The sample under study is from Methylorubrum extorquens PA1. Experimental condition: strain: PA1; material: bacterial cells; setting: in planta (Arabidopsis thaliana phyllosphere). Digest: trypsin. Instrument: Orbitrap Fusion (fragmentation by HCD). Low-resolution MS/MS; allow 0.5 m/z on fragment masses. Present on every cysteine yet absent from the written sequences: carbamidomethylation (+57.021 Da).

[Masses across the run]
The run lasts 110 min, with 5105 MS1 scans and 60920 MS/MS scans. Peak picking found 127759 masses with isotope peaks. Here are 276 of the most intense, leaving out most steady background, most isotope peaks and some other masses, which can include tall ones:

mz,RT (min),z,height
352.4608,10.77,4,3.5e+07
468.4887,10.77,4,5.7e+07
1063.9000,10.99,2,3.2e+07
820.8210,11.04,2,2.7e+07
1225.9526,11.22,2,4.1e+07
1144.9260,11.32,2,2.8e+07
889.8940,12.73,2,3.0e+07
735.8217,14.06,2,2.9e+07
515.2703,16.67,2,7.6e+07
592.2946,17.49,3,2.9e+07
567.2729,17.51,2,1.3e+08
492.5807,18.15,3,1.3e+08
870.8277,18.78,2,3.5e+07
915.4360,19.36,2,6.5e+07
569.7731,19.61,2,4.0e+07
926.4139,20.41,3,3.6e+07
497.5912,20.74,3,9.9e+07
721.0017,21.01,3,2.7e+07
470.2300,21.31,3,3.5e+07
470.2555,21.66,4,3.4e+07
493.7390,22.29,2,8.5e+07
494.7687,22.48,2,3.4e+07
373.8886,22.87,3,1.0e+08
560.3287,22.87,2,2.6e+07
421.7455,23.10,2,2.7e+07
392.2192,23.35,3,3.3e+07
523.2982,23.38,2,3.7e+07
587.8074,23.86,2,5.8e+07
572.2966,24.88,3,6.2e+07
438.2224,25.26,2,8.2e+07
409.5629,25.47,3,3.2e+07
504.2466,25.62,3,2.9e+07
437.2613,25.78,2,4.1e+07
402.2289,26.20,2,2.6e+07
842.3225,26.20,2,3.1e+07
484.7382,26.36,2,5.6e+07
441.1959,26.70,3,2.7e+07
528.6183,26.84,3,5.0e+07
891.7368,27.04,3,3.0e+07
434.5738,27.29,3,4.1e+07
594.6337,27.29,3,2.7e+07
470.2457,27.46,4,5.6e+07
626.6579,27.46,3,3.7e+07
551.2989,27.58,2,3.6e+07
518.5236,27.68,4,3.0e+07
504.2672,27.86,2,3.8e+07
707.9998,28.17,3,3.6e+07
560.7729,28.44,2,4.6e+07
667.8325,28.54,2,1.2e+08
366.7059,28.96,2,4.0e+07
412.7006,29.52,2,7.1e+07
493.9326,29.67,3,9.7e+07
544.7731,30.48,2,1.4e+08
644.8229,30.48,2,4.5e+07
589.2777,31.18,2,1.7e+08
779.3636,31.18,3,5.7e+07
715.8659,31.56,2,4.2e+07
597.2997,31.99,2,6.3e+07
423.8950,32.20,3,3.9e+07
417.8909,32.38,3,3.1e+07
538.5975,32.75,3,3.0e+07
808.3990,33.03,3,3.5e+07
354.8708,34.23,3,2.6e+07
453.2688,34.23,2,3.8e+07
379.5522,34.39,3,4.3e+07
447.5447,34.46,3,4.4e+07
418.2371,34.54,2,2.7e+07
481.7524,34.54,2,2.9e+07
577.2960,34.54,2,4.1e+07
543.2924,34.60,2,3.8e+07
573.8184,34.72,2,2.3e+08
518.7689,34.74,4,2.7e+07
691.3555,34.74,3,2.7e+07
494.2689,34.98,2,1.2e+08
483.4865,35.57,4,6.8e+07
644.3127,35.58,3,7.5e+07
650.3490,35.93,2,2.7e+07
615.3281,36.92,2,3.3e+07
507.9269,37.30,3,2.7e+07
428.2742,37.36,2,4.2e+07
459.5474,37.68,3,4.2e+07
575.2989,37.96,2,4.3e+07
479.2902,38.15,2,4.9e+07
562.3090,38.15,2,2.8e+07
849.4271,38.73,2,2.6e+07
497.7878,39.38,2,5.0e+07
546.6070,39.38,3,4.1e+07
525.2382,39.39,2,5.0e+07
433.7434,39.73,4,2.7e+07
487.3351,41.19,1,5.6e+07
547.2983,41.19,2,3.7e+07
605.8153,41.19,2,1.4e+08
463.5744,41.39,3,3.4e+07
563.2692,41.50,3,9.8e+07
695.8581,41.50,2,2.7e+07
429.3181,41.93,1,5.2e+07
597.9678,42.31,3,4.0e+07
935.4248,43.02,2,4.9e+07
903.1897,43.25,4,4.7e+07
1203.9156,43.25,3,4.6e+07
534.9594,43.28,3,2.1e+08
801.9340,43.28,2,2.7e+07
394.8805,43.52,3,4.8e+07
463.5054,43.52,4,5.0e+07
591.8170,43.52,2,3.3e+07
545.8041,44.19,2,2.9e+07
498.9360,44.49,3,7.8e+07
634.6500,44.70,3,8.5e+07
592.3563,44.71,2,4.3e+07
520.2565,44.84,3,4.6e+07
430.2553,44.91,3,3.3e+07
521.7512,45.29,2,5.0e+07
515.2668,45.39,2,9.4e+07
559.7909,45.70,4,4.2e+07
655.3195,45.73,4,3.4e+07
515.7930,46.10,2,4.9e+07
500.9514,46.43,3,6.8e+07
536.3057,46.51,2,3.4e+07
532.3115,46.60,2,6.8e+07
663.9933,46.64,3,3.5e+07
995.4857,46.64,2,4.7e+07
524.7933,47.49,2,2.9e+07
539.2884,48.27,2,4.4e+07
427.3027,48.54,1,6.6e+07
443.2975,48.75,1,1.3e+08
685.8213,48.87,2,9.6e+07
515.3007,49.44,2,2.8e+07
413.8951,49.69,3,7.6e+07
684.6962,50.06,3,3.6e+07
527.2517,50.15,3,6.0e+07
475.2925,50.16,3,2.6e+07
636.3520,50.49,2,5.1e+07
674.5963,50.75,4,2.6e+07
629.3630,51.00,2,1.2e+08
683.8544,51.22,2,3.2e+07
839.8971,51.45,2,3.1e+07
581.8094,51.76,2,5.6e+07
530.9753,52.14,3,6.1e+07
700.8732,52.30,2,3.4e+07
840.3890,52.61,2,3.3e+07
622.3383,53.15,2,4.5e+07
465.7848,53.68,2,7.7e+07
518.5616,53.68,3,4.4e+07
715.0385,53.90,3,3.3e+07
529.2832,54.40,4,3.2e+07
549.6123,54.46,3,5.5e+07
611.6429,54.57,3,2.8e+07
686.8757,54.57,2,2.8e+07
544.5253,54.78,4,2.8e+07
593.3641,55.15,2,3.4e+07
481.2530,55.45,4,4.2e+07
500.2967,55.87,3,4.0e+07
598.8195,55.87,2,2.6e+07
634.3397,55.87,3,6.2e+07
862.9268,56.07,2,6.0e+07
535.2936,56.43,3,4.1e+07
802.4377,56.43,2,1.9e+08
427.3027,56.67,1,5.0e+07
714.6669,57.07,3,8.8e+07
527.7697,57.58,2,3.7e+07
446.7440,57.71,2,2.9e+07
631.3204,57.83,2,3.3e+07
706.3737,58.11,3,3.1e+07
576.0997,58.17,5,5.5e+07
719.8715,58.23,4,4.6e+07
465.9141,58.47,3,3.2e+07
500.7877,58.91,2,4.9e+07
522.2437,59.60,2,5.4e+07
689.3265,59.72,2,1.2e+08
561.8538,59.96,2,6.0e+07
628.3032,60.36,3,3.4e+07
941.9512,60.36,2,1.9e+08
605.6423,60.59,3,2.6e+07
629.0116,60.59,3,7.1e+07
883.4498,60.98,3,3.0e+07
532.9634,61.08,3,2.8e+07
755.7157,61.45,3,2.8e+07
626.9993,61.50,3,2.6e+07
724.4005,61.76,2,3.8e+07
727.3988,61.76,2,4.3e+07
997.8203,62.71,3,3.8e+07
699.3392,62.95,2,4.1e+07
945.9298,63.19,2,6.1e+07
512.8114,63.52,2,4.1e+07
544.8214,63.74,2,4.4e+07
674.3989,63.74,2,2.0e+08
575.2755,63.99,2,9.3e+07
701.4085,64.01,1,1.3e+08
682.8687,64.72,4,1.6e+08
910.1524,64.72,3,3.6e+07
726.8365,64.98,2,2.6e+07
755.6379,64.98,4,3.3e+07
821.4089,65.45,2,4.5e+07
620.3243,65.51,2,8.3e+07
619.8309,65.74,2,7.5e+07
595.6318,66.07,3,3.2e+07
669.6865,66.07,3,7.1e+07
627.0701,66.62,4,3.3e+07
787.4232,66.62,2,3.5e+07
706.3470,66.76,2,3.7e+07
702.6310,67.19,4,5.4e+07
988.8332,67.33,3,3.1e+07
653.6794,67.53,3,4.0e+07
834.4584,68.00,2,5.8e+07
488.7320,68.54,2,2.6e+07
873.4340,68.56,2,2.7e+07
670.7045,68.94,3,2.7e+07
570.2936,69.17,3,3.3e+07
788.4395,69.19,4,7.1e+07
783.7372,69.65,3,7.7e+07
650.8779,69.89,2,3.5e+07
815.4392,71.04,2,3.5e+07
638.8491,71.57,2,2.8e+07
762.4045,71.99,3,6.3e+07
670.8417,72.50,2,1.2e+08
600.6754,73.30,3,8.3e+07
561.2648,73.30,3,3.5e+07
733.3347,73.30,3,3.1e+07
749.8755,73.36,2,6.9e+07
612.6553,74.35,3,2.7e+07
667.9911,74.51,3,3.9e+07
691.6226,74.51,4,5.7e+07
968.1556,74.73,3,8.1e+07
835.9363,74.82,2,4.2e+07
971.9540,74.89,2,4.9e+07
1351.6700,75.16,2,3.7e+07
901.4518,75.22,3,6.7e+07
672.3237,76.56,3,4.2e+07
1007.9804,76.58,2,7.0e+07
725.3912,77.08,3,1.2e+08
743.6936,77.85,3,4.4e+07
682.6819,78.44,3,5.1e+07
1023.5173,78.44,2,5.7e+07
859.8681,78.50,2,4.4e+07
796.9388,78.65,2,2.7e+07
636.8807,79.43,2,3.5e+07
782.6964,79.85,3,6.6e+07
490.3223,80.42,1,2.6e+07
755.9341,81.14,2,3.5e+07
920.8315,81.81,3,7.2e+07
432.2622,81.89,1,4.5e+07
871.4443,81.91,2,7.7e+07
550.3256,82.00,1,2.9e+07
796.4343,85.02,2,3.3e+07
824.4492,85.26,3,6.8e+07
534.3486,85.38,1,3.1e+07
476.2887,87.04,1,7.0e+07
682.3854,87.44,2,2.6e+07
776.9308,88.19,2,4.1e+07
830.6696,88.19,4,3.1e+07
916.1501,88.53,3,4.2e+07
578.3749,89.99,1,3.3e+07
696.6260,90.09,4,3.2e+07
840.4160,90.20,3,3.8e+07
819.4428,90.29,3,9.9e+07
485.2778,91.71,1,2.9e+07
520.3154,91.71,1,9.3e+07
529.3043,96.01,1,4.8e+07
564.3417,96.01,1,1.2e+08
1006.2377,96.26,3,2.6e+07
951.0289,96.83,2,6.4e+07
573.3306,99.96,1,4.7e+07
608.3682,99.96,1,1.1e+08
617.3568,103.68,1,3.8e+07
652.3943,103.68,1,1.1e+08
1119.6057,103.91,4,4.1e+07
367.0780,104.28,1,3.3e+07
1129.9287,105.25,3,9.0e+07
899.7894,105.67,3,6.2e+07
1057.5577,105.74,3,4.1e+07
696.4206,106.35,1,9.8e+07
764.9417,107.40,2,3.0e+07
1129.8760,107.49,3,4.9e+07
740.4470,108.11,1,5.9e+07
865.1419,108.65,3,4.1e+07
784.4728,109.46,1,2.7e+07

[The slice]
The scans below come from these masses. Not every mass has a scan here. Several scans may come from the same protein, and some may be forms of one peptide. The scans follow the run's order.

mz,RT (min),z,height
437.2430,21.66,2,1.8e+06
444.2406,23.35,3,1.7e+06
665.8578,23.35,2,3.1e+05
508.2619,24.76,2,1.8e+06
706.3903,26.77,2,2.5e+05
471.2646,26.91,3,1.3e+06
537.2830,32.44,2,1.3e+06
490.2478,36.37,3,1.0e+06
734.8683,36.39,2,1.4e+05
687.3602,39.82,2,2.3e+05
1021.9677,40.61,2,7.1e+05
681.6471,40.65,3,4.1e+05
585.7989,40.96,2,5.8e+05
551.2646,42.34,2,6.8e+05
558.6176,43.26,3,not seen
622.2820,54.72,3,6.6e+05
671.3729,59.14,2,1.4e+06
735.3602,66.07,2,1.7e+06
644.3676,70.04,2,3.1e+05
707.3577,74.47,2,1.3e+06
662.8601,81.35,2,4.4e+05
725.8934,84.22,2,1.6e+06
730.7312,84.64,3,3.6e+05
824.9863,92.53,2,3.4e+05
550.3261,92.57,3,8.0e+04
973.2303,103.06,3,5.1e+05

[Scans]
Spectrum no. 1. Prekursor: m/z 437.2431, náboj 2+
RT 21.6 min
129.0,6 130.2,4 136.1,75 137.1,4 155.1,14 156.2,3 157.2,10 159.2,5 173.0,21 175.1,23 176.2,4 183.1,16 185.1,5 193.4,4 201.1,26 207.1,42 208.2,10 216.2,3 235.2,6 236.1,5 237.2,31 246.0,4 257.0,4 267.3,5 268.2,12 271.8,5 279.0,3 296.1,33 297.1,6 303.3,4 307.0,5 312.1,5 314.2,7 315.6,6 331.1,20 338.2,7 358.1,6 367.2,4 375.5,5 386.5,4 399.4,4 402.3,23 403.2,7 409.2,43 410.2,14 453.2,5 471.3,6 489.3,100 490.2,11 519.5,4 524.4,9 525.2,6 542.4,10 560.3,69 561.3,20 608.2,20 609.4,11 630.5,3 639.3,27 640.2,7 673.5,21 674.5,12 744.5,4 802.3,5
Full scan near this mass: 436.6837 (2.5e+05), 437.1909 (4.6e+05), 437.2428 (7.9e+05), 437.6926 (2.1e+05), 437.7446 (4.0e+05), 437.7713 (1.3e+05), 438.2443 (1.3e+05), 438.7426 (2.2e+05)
Labelled peaks: 175.1: y1; 331.1: y3; 402.3: y4; 489.3: y5; 560.3: y6; 673.5: y7; 744.5: y8; 201.1: b2; 157.2: y1-H2O; 471.3: y5-H2O; 542.4: y6-H2O; 183.1: b2-H2O; 296.1: b3-H2O; 367.2: b4-H2O; 173.0: a2; 403.2: y4 iso1; 490.2: y5 iso1; 561.3: y6 iso1
Peptide matches: {"EALASAGVR": 0.99}

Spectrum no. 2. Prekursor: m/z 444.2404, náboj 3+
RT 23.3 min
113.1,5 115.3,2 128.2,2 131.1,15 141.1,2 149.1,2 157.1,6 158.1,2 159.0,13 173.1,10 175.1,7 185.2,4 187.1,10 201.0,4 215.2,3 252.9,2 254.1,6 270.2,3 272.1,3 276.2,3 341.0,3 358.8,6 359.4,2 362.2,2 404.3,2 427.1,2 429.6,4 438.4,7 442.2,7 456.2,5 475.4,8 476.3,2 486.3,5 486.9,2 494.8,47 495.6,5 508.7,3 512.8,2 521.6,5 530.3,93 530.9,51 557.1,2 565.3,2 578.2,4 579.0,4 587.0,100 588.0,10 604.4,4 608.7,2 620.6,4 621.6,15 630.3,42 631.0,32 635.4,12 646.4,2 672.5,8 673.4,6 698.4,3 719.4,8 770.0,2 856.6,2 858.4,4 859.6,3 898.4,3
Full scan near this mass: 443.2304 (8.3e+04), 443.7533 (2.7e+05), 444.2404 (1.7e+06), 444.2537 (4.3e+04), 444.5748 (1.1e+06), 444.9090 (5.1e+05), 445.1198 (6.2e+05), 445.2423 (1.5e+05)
Labelled peaks: 175.1: y1; 276.2: y2; 404.3: y3; 475.4: y4; 604.4: y5; 719.4: y6; 494.8: y8++; 530.3: y9++; 587.0: y10++; 630.3: y11++; 159.0: b2; 272.1: b3; 456.2: b5; 157.1: y1-H2O; 621.6: y11-H2O++; 141.1: b2-H2O; 254.1: b3-H2O; 131.1: a2; 476.3: y4 iso1
Peptide matches: {"ASLAIRDEAQTR": 0.99}

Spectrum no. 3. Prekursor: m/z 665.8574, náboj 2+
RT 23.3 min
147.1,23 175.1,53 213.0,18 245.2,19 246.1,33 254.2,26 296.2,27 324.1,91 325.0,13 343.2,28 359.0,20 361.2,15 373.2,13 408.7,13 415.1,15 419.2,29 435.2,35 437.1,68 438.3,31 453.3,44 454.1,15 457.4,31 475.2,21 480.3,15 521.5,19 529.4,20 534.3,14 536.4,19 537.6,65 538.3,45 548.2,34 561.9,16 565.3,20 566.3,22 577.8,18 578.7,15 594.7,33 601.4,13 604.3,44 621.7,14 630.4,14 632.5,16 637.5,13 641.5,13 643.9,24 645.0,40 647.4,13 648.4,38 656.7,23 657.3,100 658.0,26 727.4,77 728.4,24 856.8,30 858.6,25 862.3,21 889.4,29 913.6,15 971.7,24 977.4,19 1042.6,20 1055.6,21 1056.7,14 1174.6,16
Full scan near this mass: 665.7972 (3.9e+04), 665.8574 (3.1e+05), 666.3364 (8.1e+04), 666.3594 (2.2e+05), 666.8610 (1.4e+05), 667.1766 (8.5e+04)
The same neutral mass as scan 2, in a different charge state and at about the same time. The peaks in common include that scan's y1, y4, y5 and y11++.
Labelled peaks: 175.1: y1; 475.2: y4; 604.3: y5; 630.4: y11++; 343.2: b4; 727.4: b7; 1055.6: b10; 254.2: b3-H2O; 657.3: parent-H2O++; 728.4: b7 iso1; 1056.7: b10 iso1
Peptide matches: {"ASLAIRDEAQTR": 0.99}

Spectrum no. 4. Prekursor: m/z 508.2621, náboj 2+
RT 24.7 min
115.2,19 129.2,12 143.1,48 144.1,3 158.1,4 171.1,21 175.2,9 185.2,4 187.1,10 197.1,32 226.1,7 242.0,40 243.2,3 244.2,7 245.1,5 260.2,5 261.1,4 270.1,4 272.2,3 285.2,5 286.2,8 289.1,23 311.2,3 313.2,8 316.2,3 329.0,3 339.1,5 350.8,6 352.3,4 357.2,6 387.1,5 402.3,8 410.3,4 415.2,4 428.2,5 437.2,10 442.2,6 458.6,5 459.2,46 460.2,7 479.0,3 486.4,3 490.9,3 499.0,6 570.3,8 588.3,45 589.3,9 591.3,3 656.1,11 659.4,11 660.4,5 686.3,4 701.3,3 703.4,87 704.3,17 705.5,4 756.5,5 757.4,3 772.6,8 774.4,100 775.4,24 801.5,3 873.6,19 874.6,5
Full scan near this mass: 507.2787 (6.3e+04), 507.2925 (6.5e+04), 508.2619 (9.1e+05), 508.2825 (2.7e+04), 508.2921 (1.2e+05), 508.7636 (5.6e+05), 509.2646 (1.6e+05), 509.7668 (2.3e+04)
Labelled peaks: 175.2: y1; 289.1: y3; 402.3: y4; 459.2: y5; 588.3: y6; 703.4: y7; 774.4: y8; 873.6: y9; 437.2: y9++; 143.1: b2; 242.0: b3; 313.2: b4; 428.2: b5; 158.1: y1-NH3; 272.2: y3-NH3; 570.3: y6-H2O; 686.3: y7-NH3; 410.3: b5-H2O; 115.2: a2; 285.2: a4; 460.2: y5 iso1; 589.3: y6 iso1; 704.3: y7 iso1; 775.4: y8 iso1; 874.6: y9 iso1
Peptide matches: {"AAVADEGLGGR": 0.99}

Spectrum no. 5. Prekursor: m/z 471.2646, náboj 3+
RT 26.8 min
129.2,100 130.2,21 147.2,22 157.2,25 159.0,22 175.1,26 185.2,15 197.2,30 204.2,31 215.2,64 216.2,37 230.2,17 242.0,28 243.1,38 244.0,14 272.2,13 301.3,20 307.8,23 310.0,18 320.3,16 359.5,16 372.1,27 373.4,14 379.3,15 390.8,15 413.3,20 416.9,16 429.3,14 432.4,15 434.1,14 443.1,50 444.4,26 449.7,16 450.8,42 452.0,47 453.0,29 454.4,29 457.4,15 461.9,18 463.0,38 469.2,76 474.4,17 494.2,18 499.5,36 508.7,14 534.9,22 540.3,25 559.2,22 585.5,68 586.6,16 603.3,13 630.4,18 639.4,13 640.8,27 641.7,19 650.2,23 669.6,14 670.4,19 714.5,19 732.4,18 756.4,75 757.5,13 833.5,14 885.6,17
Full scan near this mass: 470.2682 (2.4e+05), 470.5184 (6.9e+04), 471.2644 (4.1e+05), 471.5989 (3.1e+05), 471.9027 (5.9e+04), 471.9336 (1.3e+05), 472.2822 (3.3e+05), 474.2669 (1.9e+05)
Labelled peaks: 147.2: y1; 469.2: y5; 540.3: y6; 756.4: y8; 443.1: y9++; 499.5: y10++; 534.9: y11++; 585.5: y12++; 650.2: y13++; 243.1: b2; 129.2: y1-H2O; 215.2: a2; 372.1: b7++ or y4; 757.5: y8 iso1
Peptide matches: {"LETALKSEAPPGAK": 0.99}

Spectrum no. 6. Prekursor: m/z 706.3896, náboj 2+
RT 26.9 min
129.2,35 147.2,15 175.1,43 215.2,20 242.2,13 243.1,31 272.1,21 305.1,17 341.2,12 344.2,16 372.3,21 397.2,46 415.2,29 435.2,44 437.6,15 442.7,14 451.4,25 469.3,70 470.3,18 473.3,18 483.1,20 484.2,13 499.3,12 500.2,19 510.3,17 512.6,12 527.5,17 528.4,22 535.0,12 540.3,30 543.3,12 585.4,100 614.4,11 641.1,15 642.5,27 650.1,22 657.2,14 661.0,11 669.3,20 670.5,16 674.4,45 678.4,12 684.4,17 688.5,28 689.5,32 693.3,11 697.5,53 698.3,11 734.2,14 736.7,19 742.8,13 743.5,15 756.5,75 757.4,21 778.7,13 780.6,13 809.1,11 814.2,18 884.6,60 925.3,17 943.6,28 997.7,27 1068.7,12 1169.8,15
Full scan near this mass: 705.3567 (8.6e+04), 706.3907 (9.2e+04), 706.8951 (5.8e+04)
The same neutral mass as scan 5, in a different charge state and at about the same time. Recurring here: that scan's y5, y6, y8, y9++, y10++, y11++, y12++ and y13++.
Labelled peaks: 147.2: y1; 372.3: y4; 469.3: y5; 540.3: y6; 669.3: y7; 756.5: y8; 884.6: y9; 442.7: y9++; 997.7: y10; 499.3: y10++; 1068.7: y11; 535.0: y11++; 1169.8: y12; 585.4: y12++; 650.1: y13++; 243.1: b2; 344.2: b3; 415.2: b4; 528.4: b5; 743.5: b7; 943.6: b9; 397.2: b4-H2O; 510.3: b5-H2O; 215.2: a2; 697.5: parent-H2O++; 470.3: y5 iso1; 757.4: y8 iso1
Peptide matches: {"LETALKSEAPPGAK": 0.90}

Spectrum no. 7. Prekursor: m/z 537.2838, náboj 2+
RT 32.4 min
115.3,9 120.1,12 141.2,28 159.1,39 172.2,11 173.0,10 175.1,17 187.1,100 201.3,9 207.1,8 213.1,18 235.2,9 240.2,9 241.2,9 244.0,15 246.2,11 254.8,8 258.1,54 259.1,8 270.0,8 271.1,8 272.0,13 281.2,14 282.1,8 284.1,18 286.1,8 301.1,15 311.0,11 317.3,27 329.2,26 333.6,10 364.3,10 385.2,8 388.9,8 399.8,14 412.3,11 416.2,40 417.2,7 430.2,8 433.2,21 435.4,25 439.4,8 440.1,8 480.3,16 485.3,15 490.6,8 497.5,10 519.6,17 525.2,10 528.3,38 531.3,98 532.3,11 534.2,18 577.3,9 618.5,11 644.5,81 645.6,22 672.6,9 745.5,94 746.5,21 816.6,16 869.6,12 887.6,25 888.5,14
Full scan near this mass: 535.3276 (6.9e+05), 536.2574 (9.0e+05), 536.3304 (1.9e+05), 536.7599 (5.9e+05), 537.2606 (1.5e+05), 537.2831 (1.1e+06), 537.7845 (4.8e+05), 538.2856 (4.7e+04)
Labelled peaks: 175.1: y1; 246.2: y2; 317.3: y3; 416.2: y4; 531.3: y5; 644.5: y6; 745.5: y7; 816.6: y8; 887.6: y9; 187.1: b2; 258.1: b3; 329.2: b4; 430.2: b5; 240.2: b3-H2O; 412.3: b5-H2O; 525.2: b6-H2O; 159.1: a2; 301.1: a4; 528.3: parent-H2O++; 417.2: y4 iso1; 532.3: y5 iso1; 645.6: y6 iso1; 746.5: y7 iso1; 888.5: y9 iso1
Peptide matches: {"GEAATIDVAAR": 0.99}

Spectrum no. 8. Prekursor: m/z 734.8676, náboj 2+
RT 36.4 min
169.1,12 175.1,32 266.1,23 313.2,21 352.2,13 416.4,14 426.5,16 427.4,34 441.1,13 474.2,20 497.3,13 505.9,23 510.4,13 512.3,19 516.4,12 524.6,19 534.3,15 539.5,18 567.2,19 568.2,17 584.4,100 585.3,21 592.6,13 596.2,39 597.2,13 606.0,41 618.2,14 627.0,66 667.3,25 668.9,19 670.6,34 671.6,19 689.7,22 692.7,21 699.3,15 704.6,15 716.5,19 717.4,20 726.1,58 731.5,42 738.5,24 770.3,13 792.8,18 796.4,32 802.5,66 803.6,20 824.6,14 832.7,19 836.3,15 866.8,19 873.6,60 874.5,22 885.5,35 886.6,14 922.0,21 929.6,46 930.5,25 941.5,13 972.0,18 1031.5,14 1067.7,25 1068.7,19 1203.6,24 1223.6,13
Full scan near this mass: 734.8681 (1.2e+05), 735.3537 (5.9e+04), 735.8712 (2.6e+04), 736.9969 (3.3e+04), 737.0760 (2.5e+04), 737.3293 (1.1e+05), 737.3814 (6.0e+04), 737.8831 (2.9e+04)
Labelled peaks: 175.1: y1; 416.4: y4; 584.4: y6; 731.5: y7; 802.5: y8; 873.6: y9; 505.9: y10++; 1067.7: y11; 534.3: y11++; 627.0: y13++; 596.2: b6; 667.3: b7; 738.5: b8; 885.5: b9; 1223.6: b13; 441.1: b5-H2O; 726.1: parent-H2O++; 585.3: y6 iso1; 597.2: b6 iso1; 803.6: y8 iso1; 874.5: y9 iso1; 886.6: b9 iso1; 1068.7: y11 iso1
Peptide matches: {"TDGQGHAAFPAGLAR": 0.99}

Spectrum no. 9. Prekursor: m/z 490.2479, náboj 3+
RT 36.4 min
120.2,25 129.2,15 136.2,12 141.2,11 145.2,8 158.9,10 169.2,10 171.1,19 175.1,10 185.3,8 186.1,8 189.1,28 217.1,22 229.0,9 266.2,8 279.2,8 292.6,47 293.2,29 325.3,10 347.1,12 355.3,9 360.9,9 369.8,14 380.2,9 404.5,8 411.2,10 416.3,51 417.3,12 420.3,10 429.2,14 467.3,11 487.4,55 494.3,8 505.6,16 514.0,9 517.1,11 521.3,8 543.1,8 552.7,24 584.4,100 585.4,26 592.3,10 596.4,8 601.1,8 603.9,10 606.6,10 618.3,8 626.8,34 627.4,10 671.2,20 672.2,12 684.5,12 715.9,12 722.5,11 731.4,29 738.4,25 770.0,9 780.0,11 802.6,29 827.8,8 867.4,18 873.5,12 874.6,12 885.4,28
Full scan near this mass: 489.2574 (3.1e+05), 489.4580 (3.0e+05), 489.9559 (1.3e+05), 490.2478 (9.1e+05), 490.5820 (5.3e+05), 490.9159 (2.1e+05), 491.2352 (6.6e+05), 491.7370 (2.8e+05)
Same neutral mass as scan 8, at another charge and at about the same time. Shared peaks include scan 8's b9, y1, y4, y6, y7, y8, y9 and y13++.
Labelled peaks: 175.1: y1; 416.3: y4; 487.4: y5; 584.4: y6; 292.6: y6++; 731.4: y7; 802.6: y8; 873.5: y9; 626.8: y13++; 684.5: y14++; 217.1: b2; 596.4: b6; 738.4: b8; 369.8: b8++; 885.4: b9; 325.3: b7-H2O++; 867.4: b9-H2O; 189.1: a2; 120.2: immonium F; 417.3: y4 iso1; 585.4: y6 iso1
Peptide matches: {"TDGQGHAAFPAGLAR": 0.99}

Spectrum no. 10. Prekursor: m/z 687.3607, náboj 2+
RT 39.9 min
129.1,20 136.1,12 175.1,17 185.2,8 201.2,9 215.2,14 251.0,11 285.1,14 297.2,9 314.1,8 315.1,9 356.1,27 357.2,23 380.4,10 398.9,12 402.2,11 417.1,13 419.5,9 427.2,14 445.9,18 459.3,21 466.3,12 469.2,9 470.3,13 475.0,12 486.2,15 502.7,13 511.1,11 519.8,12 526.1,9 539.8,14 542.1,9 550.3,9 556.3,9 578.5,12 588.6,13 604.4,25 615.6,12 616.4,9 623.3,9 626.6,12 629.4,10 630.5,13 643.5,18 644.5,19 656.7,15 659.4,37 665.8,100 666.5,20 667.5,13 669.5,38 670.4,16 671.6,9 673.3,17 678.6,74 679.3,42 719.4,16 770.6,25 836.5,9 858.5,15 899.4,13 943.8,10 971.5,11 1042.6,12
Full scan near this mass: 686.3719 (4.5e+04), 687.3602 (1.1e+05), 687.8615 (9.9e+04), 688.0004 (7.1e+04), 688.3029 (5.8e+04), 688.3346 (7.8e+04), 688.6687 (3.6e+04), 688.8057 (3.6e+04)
Compared with scan 3, the neutral mass is about 43.01 Da heavier. Shared peaks include that scan's y1, y5 and y11++. Moved by the same mass: scan 3's b7 to 770.6.
Labelled peaks: 175.1: y1; 604.4: y5; 719.4: y6; 630.5: y11++; 315.1: b3; 770.6: b7; 899.4: b8; 1042.6: y9-NH3; 297.2: b3-H2O; 678.6: parent-H2O++; 679.3: parent-NH3++
Peptide matches: {"(+43.01)-ASLAIRDEAQTR": 0.70}

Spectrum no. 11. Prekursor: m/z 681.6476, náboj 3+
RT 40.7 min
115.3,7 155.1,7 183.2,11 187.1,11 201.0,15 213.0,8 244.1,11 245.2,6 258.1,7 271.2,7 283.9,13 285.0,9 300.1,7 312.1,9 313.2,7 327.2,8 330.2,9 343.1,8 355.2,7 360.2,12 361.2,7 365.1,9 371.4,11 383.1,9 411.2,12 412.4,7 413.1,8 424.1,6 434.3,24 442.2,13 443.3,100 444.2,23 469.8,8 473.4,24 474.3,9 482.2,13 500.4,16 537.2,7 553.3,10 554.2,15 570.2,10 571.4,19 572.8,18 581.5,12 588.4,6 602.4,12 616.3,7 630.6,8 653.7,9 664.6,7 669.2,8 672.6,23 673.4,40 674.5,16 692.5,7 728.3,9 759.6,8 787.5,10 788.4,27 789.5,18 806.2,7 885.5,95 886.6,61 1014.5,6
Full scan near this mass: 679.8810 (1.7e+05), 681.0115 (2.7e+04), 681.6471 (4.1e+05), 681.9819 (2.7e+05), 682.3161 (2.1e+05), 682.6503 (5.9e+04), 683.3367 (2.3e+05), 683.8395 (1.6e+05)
Labelled peaks: 360.2: y3; 473.4: y4; 602.4: y5; 673.4: y6; 788.4: y7; 885.5: y8; 443.3: y8++; 1014.5: y9; 201.0: b2; 330.2: b3; 500.4: b5; 571.4: b6; 312.1: b3-H2O; 411.2: b4-H2O; 553.3: b6-H2O; 474.3: y4 iso1; 674.5: y6 iso1; 789.5: y7 iso1; 886.6: y8 iso1
Peptide matches: {"EAEVAAQSEGGEPDAELNAR": 0.99}

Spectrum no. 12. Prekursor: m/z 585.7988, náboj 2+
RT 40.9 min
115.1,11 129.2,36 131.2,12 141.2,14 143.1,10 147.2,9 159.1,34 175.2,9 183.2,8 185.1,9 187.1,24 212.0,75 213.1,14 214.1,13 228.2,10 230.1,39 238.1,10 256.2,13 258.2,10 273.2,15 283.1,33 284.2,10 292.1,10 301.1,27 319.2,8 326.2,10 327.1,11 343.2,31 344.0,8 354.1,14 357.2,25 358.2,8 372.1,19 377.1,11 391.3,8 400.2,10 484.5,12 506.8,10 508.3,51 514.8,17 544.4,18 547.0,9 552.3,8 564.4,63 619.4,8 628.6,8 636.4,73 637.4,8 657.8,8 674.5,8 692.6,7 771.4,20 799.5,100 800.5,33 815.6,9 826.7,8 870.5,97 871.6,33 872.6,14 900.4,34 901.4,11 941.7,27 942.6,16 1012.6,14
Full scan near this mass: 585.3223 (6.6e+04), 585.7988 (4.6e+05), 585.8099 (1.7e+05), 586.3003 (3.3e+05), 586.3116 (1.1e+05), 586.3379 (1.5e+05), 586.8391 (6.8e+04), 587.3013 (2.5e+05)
Labelled peaks: 175.2: y1; 508.3: y4; 636.4: y5; 799.5: y6; 400.2: y6++; 870.5: y7; 1012.6: y9; 506.8: y9++; 159.1: b2; 230.1: b3; 301.1: b4; 372.1: b5; 141.2: b2-H2O; 212.0: b3-H2O; 283.1: b4-H2O; 131.2: a2; 273.2: a4; 637.4: y5 iso1; 800.5: y6 iso1; 871.6: y7 iso1
Peptide matches: {"ASAAAYQGYLR": 0.99}

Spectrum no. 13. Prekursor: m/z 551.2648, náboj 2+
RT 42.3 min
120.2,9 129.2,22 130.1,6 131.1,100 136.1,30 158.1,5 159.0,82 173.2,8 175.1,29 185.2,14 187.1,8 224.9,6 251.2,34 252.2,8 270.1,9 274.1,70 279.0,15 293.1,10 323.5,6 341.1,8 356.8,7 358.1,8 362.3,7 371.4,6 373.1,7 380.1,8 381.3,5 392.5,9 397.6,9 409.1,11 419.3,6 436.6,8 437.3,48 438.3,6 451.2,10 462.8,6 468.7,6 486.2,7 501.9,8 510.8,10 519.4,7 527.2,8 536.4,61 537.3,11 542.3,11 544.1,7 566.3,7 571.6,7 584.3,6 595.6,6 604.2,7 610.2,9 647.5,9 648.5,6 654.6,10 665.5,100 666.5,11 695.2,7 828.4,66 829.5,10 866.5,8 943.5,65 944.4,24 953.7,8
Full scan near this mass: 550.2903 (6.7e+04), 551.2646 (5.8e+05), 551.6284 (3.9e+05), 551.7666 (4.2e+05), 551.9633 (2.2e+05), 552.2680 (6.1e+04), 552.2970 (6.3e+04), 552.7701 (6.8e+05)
Labelled peaks: 175.1: y1; 536.4: y4; 665.5: y5; 828.4: y6; 943.5: y7; 159.0: b2; 566.3: b5; 158.1: y1-NH3; 519.4: y4-NH3; 131.1: a2; 274.1: b3 or y2; 437.3: y3 or b4; 647.5: y5-H2O or b6-H2O; 542.3: parent-H2O++; 136.1: immonium Y; 537.3: y4 iso1; 666.5: y5 iso1; 829.5: y6 iso1; 944.4: y7 iso1
Peptide matches: {"SADYEVYVR": 0.99}

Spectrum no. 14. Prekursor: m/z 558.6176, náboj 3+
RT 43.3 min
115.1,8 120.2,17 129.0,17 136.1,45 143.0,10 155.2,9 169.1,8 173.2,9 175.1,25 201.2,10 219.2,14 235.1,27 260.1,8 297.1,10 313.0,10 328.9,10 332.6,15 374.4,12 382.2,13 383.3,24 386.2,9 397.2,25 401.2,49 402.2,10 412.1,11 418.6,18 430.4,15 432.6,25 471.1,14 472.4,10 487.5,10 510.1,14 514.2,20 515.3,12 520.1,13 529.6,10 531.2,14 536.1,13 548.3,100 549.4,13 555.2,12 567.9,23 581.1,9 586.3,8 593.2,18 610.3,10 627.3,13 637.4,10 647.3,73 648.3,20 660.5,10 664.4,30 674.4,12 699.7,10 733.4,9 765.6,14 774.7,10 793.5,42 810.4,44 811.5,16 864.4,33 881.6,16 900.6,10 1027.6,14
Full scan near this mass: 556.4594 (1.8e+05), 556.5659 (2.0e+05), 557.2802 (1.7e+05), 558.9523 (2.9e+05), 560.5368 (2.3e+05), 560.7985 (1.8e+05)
Labelled peaks: 175.1: y1; 401.2: y3; 201.2: y3++; 548.3: y4; 647.3: y5; 810.4: y6; 382.2: b4; 297.1: b7++; 664.4: b8; 332.6: b8++; 793.5: b9; 397.2: b9++; 864.4: b10; 432.6: b10++; 1027.6: b11; 514.2: b11++; 637.4: b13++; 120.2: immonium F; 136.1: immonium Y; 402.2: y3 iso1; 549.4: y4 iso1; 648.3: y5 iso1; 811.5: y6 iso1
Peptide matches: {"GRPAPGGAEAYVFPER": 0.99}

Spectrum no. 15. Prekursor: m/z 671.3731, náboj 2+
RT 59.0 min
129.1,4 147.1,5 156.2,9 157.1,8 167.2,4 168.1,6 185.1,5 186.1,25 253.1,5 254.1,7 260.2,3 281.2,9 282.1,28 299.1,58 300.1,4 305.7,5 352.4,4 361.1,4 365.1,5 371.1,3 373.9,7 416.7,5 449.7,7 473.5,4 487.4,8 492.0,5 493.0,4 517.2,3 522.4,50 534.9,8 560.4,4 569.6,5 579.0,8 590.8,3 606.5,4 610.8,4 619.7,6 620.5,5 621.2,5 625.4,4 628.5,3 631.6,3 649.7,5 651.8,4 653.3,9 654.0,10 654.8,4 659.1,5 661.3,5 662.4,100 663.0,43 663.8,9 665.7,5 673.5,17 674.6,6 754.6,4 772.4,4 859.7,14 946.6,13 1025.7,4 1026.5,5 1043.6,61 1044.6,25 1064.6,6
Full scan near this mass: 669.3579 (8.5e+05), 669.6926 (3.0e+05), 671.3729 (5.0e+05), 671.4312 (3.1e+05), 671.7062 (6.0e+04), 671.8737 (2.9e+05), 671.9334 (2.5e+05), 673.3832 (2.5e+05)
Labelled peaks: 147.1: y1; 260.2: y2; 487.4: y4; 673.5: y6; 946.6: y9; 1043.6: y10; 522.4: y10++; 579.0: y11++; 186.1: b2; 299.1: b3; 129.1: y1-H2O; 1025.7: y10-H2O; 1026.5: y10-NH3; 168.1: b2-H2O; 281.2: b3-H2O; 282.1: b3-NH3; 1064.6: b11-H2O; 662.4: parent-H2O++; 674.6: y6 iso1; 1044.6: y10 iso1
Peptide matches: {"QGLPSSVGENLLK": 0.99}

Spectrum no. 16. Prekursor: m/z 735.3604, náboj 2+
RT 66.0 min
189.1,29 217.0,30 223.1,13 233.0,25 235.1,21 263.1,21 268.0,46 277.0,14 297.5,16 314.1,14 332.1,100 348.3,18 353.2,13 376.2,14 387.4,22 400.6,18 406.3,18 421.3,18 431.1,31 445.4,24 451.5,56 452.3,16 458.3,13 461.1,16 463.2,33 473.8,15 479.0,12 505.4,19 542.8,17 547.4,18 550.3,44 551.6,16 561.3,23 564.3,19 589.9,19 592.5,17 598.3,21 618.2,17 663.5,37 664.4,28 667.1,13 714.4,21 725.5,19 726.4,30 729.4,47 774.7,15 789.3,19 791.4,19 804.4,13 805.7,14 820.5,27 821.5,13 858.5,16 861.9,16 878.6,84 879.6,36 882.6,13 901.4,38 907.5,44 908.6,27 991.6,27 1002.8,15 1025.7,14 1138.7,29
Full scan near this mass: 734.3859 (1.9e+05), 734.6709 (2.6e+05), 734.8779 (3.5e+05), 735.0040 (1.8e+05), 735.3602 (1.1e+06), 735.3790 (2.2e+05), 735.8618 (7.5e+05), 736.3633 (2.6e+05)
Labelled peaks: 406.3: y4; 463.2: y5; 550.3: y6; 663.5: y7; 791.4: y8; 878.6: y9; 991.6: y10; 1138.7: y11; 217.0: b2; 332.1: b3; 592.5: b5; 314.1: b3-H2O; 461.1: b4-H2O; 789.3: b7-H2O; 189.1: a2; 564.3: a5; 726.4: parent-H2O++; 879.6: y9 iso1
Peptide matches: {"SEDFLSQLSGSTAK": 0.99}

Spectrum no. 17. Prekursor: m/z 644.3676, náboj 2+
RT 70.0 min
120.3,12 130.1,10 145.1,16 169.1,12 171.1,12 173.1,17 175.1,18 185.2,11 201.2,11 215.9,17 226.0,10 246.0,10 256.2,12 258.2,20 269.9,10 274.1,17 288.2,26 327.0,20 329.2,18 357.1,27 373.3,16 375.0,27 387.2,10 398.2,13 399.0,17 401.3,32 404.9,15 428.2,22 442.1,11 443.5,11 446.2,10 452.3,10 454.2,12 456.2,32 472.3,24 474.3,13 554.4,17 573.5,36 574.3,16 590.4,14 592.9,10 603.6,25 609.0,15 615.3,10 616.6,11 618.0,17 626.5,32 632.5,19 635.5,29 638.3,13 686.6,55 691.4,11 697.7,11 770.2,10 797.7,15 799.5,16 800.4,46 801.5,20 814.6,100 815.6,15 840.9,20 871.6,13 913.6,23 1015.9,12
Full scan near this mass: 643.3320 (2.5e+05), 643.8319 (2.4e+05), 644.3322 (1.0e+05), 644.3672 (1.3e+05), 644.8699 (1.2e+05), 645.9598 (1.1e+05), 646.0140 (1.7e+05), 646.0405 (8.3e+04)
Labelled peaks: 175.1: y1; 288.2: y2; 401.3: y3; 472.3: y4; 573.5: y5; 686.6: y6; 814.6: y7; 913.6: y8; 145.1: b2; 274.1: b3; 375.0: b4; 474.3: b5; 454.2: y4-H2O; 256.2: b3-H2O; 357.1: b4-H2O; 456.2: b5-H2O; 799.5: b8-NH3; 246.0: a3; 446.2: a5; 635.5: parent-H2O++; 574.3: y5 iso1; 815.6: y7 iso1
Peptide matches: {"SGETVQLTALLR": 0.99}

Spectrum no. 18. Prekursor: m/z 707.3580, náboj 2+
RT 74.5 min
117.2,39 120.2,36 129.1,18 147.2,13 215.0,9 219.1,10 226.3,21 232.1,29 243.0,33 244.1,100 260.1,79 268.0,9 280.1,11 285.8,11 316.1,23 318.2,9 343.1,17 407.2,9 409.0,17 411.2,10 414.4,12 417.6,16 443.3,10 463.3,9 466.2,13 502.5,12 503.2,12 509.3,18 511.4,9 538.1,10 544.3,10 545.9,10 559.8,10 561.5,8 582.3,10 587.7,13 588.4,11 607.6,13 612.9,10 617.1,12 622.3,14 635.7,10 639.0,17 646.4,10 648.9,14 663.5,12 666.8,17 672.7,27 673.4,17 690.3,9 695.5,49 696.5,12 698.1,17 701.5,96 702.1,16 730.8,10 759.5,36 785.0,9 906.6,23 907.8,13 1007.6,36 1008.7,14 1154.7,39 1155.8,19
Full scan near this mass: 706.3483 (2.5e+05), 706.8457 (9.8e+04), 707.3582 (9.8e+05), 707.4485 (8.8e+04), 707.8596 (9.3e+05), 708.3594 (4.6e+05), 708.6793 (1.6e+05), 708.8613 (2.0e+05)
Labelled peaks: 147.2: y1; 244.1: y2; 343.1: y3; 672.7: y6; 759.5: y7; 906.6: y8; 1007.6: y9; 1154.7: y10; 260.1: b2; 407.2: b3; 129.1: y1-H2O; 226.3: y2-H2O; 232.1: a2; 120.2: immonium F; 907.8: y8 iso1; 1008.7: y9 iso1; 1155.8: y10 iso1
Peptide matches: {"VCFTFSESLVPK": 0.99}

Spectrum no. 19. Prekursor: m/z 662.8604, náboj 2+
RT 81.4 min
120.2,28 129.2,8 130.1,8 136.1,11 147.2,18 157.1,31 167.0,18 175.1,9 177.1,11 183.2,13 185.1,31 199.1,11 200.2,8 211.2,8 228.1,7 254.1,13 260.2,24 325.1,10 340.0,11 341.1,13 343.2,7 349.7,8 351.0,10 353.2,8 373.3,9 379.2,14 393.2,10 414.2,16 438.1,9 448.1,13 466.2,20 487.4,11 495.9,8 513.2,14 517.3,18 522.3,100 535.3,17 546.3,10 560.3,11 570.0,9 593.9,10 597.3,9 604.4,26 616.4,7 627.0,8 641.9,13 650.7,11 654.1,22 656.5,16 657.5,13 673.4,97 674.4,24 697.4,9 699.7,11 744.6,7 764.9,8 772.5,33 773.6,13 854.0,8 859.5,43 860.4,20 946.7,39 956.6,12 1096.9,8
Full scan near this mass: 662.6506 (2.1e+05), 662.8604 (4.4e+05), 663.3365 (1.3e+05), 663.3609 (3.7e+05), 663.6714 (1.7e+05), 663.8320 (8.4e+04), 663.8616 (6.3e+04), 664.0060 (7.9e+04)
Against scan 15, this peptide measures about 17.03 Da lighter. Shared peaks include scan 15's y1, y2, y4, y6, y9 and y10++.
Labelled peaks: 147.2: y1; 260.2: y2; 373.3: y3; 487.4: y4; 616.4: y5; 673.4: y6; 772.5: y7; 859.5: y8; 946.7: y9; 522.3: y10++; 379.2: b4; 466.2: b5; 129.2: y1-H2O; 535.3: b6-H2O; 654.1: parent-H2O++; 674.4: y6 iso1; 773.6: y7 iso1; 860.4: y8 iso1
Peptide matches: {"(-17.03)-QGLPSSVGENLLK": 0.99}

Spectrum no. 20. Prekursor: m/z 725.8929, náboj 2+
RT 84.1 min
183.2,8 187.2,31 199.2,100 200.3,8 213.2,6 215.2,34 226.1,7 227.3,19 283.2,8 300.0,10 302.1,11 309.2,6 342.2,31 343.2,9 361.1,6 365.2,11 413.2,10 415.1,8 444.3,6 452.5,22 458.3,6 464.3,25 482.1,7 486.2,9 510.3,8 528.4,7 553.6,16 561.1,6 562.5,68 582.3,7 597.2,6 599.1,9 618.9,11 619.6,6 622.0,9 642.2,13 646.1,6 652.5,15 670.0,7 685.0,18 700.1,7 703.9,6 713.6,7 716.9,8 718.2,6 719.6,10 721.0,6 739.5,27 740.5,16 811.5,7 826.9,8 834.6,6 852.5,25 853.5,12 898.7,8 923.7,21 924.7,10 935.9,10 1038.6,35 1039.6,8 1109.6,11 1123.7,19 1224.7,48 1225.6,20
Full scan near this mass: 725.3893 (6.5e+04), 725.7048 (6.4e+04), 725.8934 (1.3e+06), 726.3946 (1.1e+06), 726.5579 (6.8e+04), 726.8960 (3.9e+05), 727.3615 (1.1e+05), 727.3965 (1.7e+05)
Labelled peaks: 365.2: y3; 452.5: y4; 652.5: y6; 739.5: y7; 852.5: y8; 923.7: y9; 1038.6: y10; 1109.6: y11; 1224.7: y12; 227.3: b2; 342.2: b3; 413.2: b4; 528.4: b5; 834.6: y8-H2O; 510.3: b5-H2O; 199.2: a2; 716.9: parent-H2O++; 740.5: y7 iso1; 853.5: y8 iso1; 924.7: y9 iso1; 1039.6: y10 iso1; 1225.6: y12 iso1
Peptide matches: {"LLDADALSSLSFAK": 0.99}

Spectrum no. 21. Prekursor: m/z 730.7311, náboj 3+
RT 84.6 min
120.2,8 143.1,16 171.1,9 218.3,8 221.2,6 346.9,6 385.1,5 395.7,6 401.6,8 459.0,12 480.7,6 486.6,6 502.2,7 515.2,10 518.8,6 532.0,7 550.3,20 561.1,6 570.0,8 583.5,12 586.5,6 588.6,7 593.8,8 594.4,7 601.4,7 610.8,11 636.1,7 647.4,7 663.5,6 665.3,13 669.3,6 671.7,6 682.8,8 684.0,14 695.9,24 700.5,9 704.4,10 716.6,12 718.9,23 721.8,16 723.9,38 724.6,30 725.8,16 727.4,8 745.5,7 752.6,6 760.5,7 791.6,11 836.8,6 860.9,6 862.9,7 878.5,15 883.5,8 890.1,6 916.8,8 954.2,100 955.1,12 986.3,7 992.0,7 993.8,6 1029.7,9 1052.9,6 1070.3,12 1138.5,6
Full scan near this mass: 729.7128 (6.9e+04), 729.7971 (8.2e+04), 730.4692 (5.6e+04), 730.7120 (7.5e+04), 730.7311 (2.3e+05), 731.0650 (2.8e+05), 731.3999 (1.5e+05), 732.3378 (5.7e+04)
Relative to scan 16, this peptide measures about 720.47 Da heavier. Shared peaks include that scan's y6, y7, y8 and y9.
Labelled peaks: 218.3: y2; 550.3: y6; 663.5: y7; 791.6: y8; 878.5: y9; 570.0: y11++; 954.2: y18++; 171.1: b2; 700.5: b13++; 704.4: b7-NH3; 143.1: a2; 120.2: immonium F
Peptide matches: {"GLLPALRSEDFLSQLSGSTAK": 0.99}

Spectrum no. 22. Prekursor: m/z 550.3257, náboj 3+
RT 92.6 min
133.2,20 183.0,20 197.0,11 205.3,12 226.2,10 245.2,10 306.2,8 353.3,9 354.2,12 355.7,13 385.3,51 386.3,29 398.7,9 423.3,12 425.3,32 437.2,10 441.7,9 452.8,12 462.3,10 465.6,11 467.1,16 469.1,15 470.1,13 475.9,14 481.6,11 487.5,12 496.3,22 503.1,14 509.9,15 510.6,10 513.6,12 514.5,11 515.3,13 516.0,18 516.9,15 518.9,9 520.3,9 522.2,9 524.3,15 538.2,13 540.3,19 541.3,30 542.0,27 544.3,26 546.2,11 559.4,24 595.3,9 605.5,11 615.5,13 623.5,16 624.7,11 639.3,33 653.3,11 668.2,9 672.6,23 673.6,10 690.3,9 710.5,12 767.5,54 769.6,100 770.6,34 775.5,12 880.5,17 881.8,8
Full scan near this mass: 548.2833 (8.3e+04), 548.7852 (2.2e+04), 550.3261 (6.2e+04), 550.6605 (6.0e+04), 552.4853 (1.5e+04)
Labelled peaks: 559.4: y5; 672.6: y6; 769.6: y7; 385.3: y7++; 540.3: b6; 639.3: b7; 355.7: b8++; 880.5: b10; 522.2: b6-H2O; 767.5: y16++ or b9; 673.6: y6 iso1; 770.6: y7 iso1
Peptide matches: {"DPQGAAVAGLPLTLVVK": 0.99}

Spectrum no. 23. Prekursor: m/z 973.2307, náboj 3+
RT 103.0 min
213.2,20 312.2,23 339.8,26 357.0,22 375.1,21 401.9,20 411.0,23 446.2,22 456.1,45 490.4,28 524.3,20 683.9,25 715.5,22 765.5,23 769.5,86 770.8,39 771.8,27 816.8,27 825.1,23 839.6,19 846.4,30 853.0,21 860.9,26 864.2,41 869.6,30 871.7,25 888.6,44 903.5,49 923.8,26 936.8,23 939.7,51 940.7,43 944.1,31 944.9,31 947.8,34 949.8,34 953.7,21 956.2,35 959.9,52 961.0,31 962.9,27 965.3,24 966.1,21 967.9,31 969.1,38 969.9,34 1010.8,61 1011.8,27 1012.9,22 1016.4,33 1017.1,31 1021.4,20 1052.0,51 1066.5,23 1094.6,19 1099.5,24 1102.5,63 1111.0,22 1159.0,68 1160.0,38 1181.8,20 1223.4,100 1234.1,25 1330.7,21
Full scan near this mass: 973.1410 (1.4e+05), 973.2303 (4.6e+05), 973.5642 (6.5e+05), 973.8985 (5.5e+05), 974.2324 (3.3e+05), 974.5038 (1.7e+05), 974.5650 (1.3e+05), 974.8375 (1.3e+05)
Labelled peaks: 769.5: y7; 939.7: y9; 1010.8: y10; 903.5: y18++; 959.9: y19++; 1016.4: y20++; 1052.0: y21++; 1102.5: y22++; 1159.0: y23++; 375.1: b4; 715.5: b7; 869.6: b17++; 825.1: y17++ or b16-H2O++; 1011.8: y10 iso1
Peptide matches: {"SGETVQLTALLRDPQGAAVAGLPLTLVVK": 0.90}

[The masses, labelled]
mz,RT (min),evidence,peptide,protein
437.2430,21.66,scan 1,EALASAGVR,Alpha-2-macroglobulin family protein (A0AAX3WL24)
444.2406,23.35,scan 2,ASLAIRDEAQTR,Alpha-2-macroglobulin family protein (A0AAX3WL24)
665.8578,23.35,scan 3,ASLAIRDEAQTR,Alpha-2-macroglobulin family protein (A0AAX3WL24)
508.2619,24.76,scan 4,AAVADEGLGGR,Alpha-2-macroglobulin family protein (A0AAX3WL24)
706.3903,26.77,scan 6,LETALKSEAPPGAK,Alpha-2-macroglobulin family protein (A0AAX3WL24)
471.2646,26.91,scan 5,LETALKSEAPPGAK,Alpha-2-macroglobulin family protein (A0AAX3WL24)
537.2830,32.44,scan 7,GEAATIDVAAR,Alpha-2-macroglobulin family protein (A0AAX3WL24)
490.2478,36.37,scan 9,TDGQGHAAFPAGLAR,Alpha-2-macroglobulin family protein (A0AAX3WL24)
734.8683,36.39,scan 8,TDGQGHAAFPAGLAR,Alpha-2-macroglobulin family protein (A0AAX3WL24)
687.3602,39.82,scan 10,(+43.01)-ASLAIRDEAQTR (uncertain),"Alpha-2-macroglobulin family protein (A0AAX3WL24), if the peptide is right"
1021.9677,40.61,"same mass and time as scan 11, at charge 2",EAEVAAQSEGGEPDAELNAR,Alpha-2-macroglobulin family protein (A0AAX3WL24)
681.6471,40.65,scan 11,EAEVAAQSEGGEPDAELNAR,Alpha-2-macroglobulin family protein (A0AAX3WL24)
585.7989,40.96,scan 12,ASAAAYQGYLR,Alpha-2-macroglobulin family protein (A0AAX3WL24)
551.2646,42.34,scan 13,SADYEVYVR,Alpha-2-macroglobulin family protein (A0AAX3WL24)
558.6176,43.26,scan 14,GRPAPGGAEAYVFPER,Alpha-2-macroglobulin family protein (A0AAX3WL24)
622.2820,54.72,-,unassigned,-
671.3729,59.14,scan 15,QGLPSSVGENLLK,Alpha-2-macroglobulin family protein (A0AAX3WL24)
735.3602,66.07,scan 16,SEDFLSQLSGSTAK,a variant or close relative of Alpha-2-macroglobulin family protein (A0AAX3WL24)
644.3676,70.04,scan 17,SGETVQLTALLR,Alpha-2-macroglobulin family protein (A0AAX3WL24)
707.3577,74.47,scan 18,VCFTFSESLVPK,a variant or close relative of Alpha-2-macroglobulin family protein (A0AAX3WL24)
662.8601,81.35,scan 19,(-17.03)-QGLPSSVGENLLK,Alpha-2-macroglobulin family protein (A0AAX3WL24)
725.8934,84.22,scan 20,LLDADALSSLSFAK,a variant or close relative of Alpha-2-macroglobulin family protein (A0AAX3WL24)
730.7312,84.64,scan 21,GLLPALRSEDFLSQLSGSTAK,a variant or close relative of Alpha-2-macroglobulin family protein (A0AAX3WL24)
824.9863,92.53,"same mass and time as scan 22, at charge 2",DPQGAAVAGLPLTLVVK,Alpha-2-macroglobulin family protein (A0AAX3WL24)
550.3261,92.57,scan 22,DPQGAAVAGLPLTLVVK,Alpha-2-macroglobulin family protein (A0AAX3WL24)
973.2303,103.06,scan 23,SGETVQLTALLRDPQGAAVAGLPLTLVVK,Alpha-2-macroglobulin family protein (A0AAX3WL24)

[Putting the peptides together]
- Scans 1, 2, 3, 4, 5, 6, 7, 8, 9, 11, 12, 13, 14, 15, 16, 17, 18, 19, 20, 21, 22 and 23: 18 peptides of Alpha-2-macroglobulin family protein (KEC54_08140, A0AAX3WL24, Methylorubrum extorquens) or of its close relatives. Scan 10 may belong here too.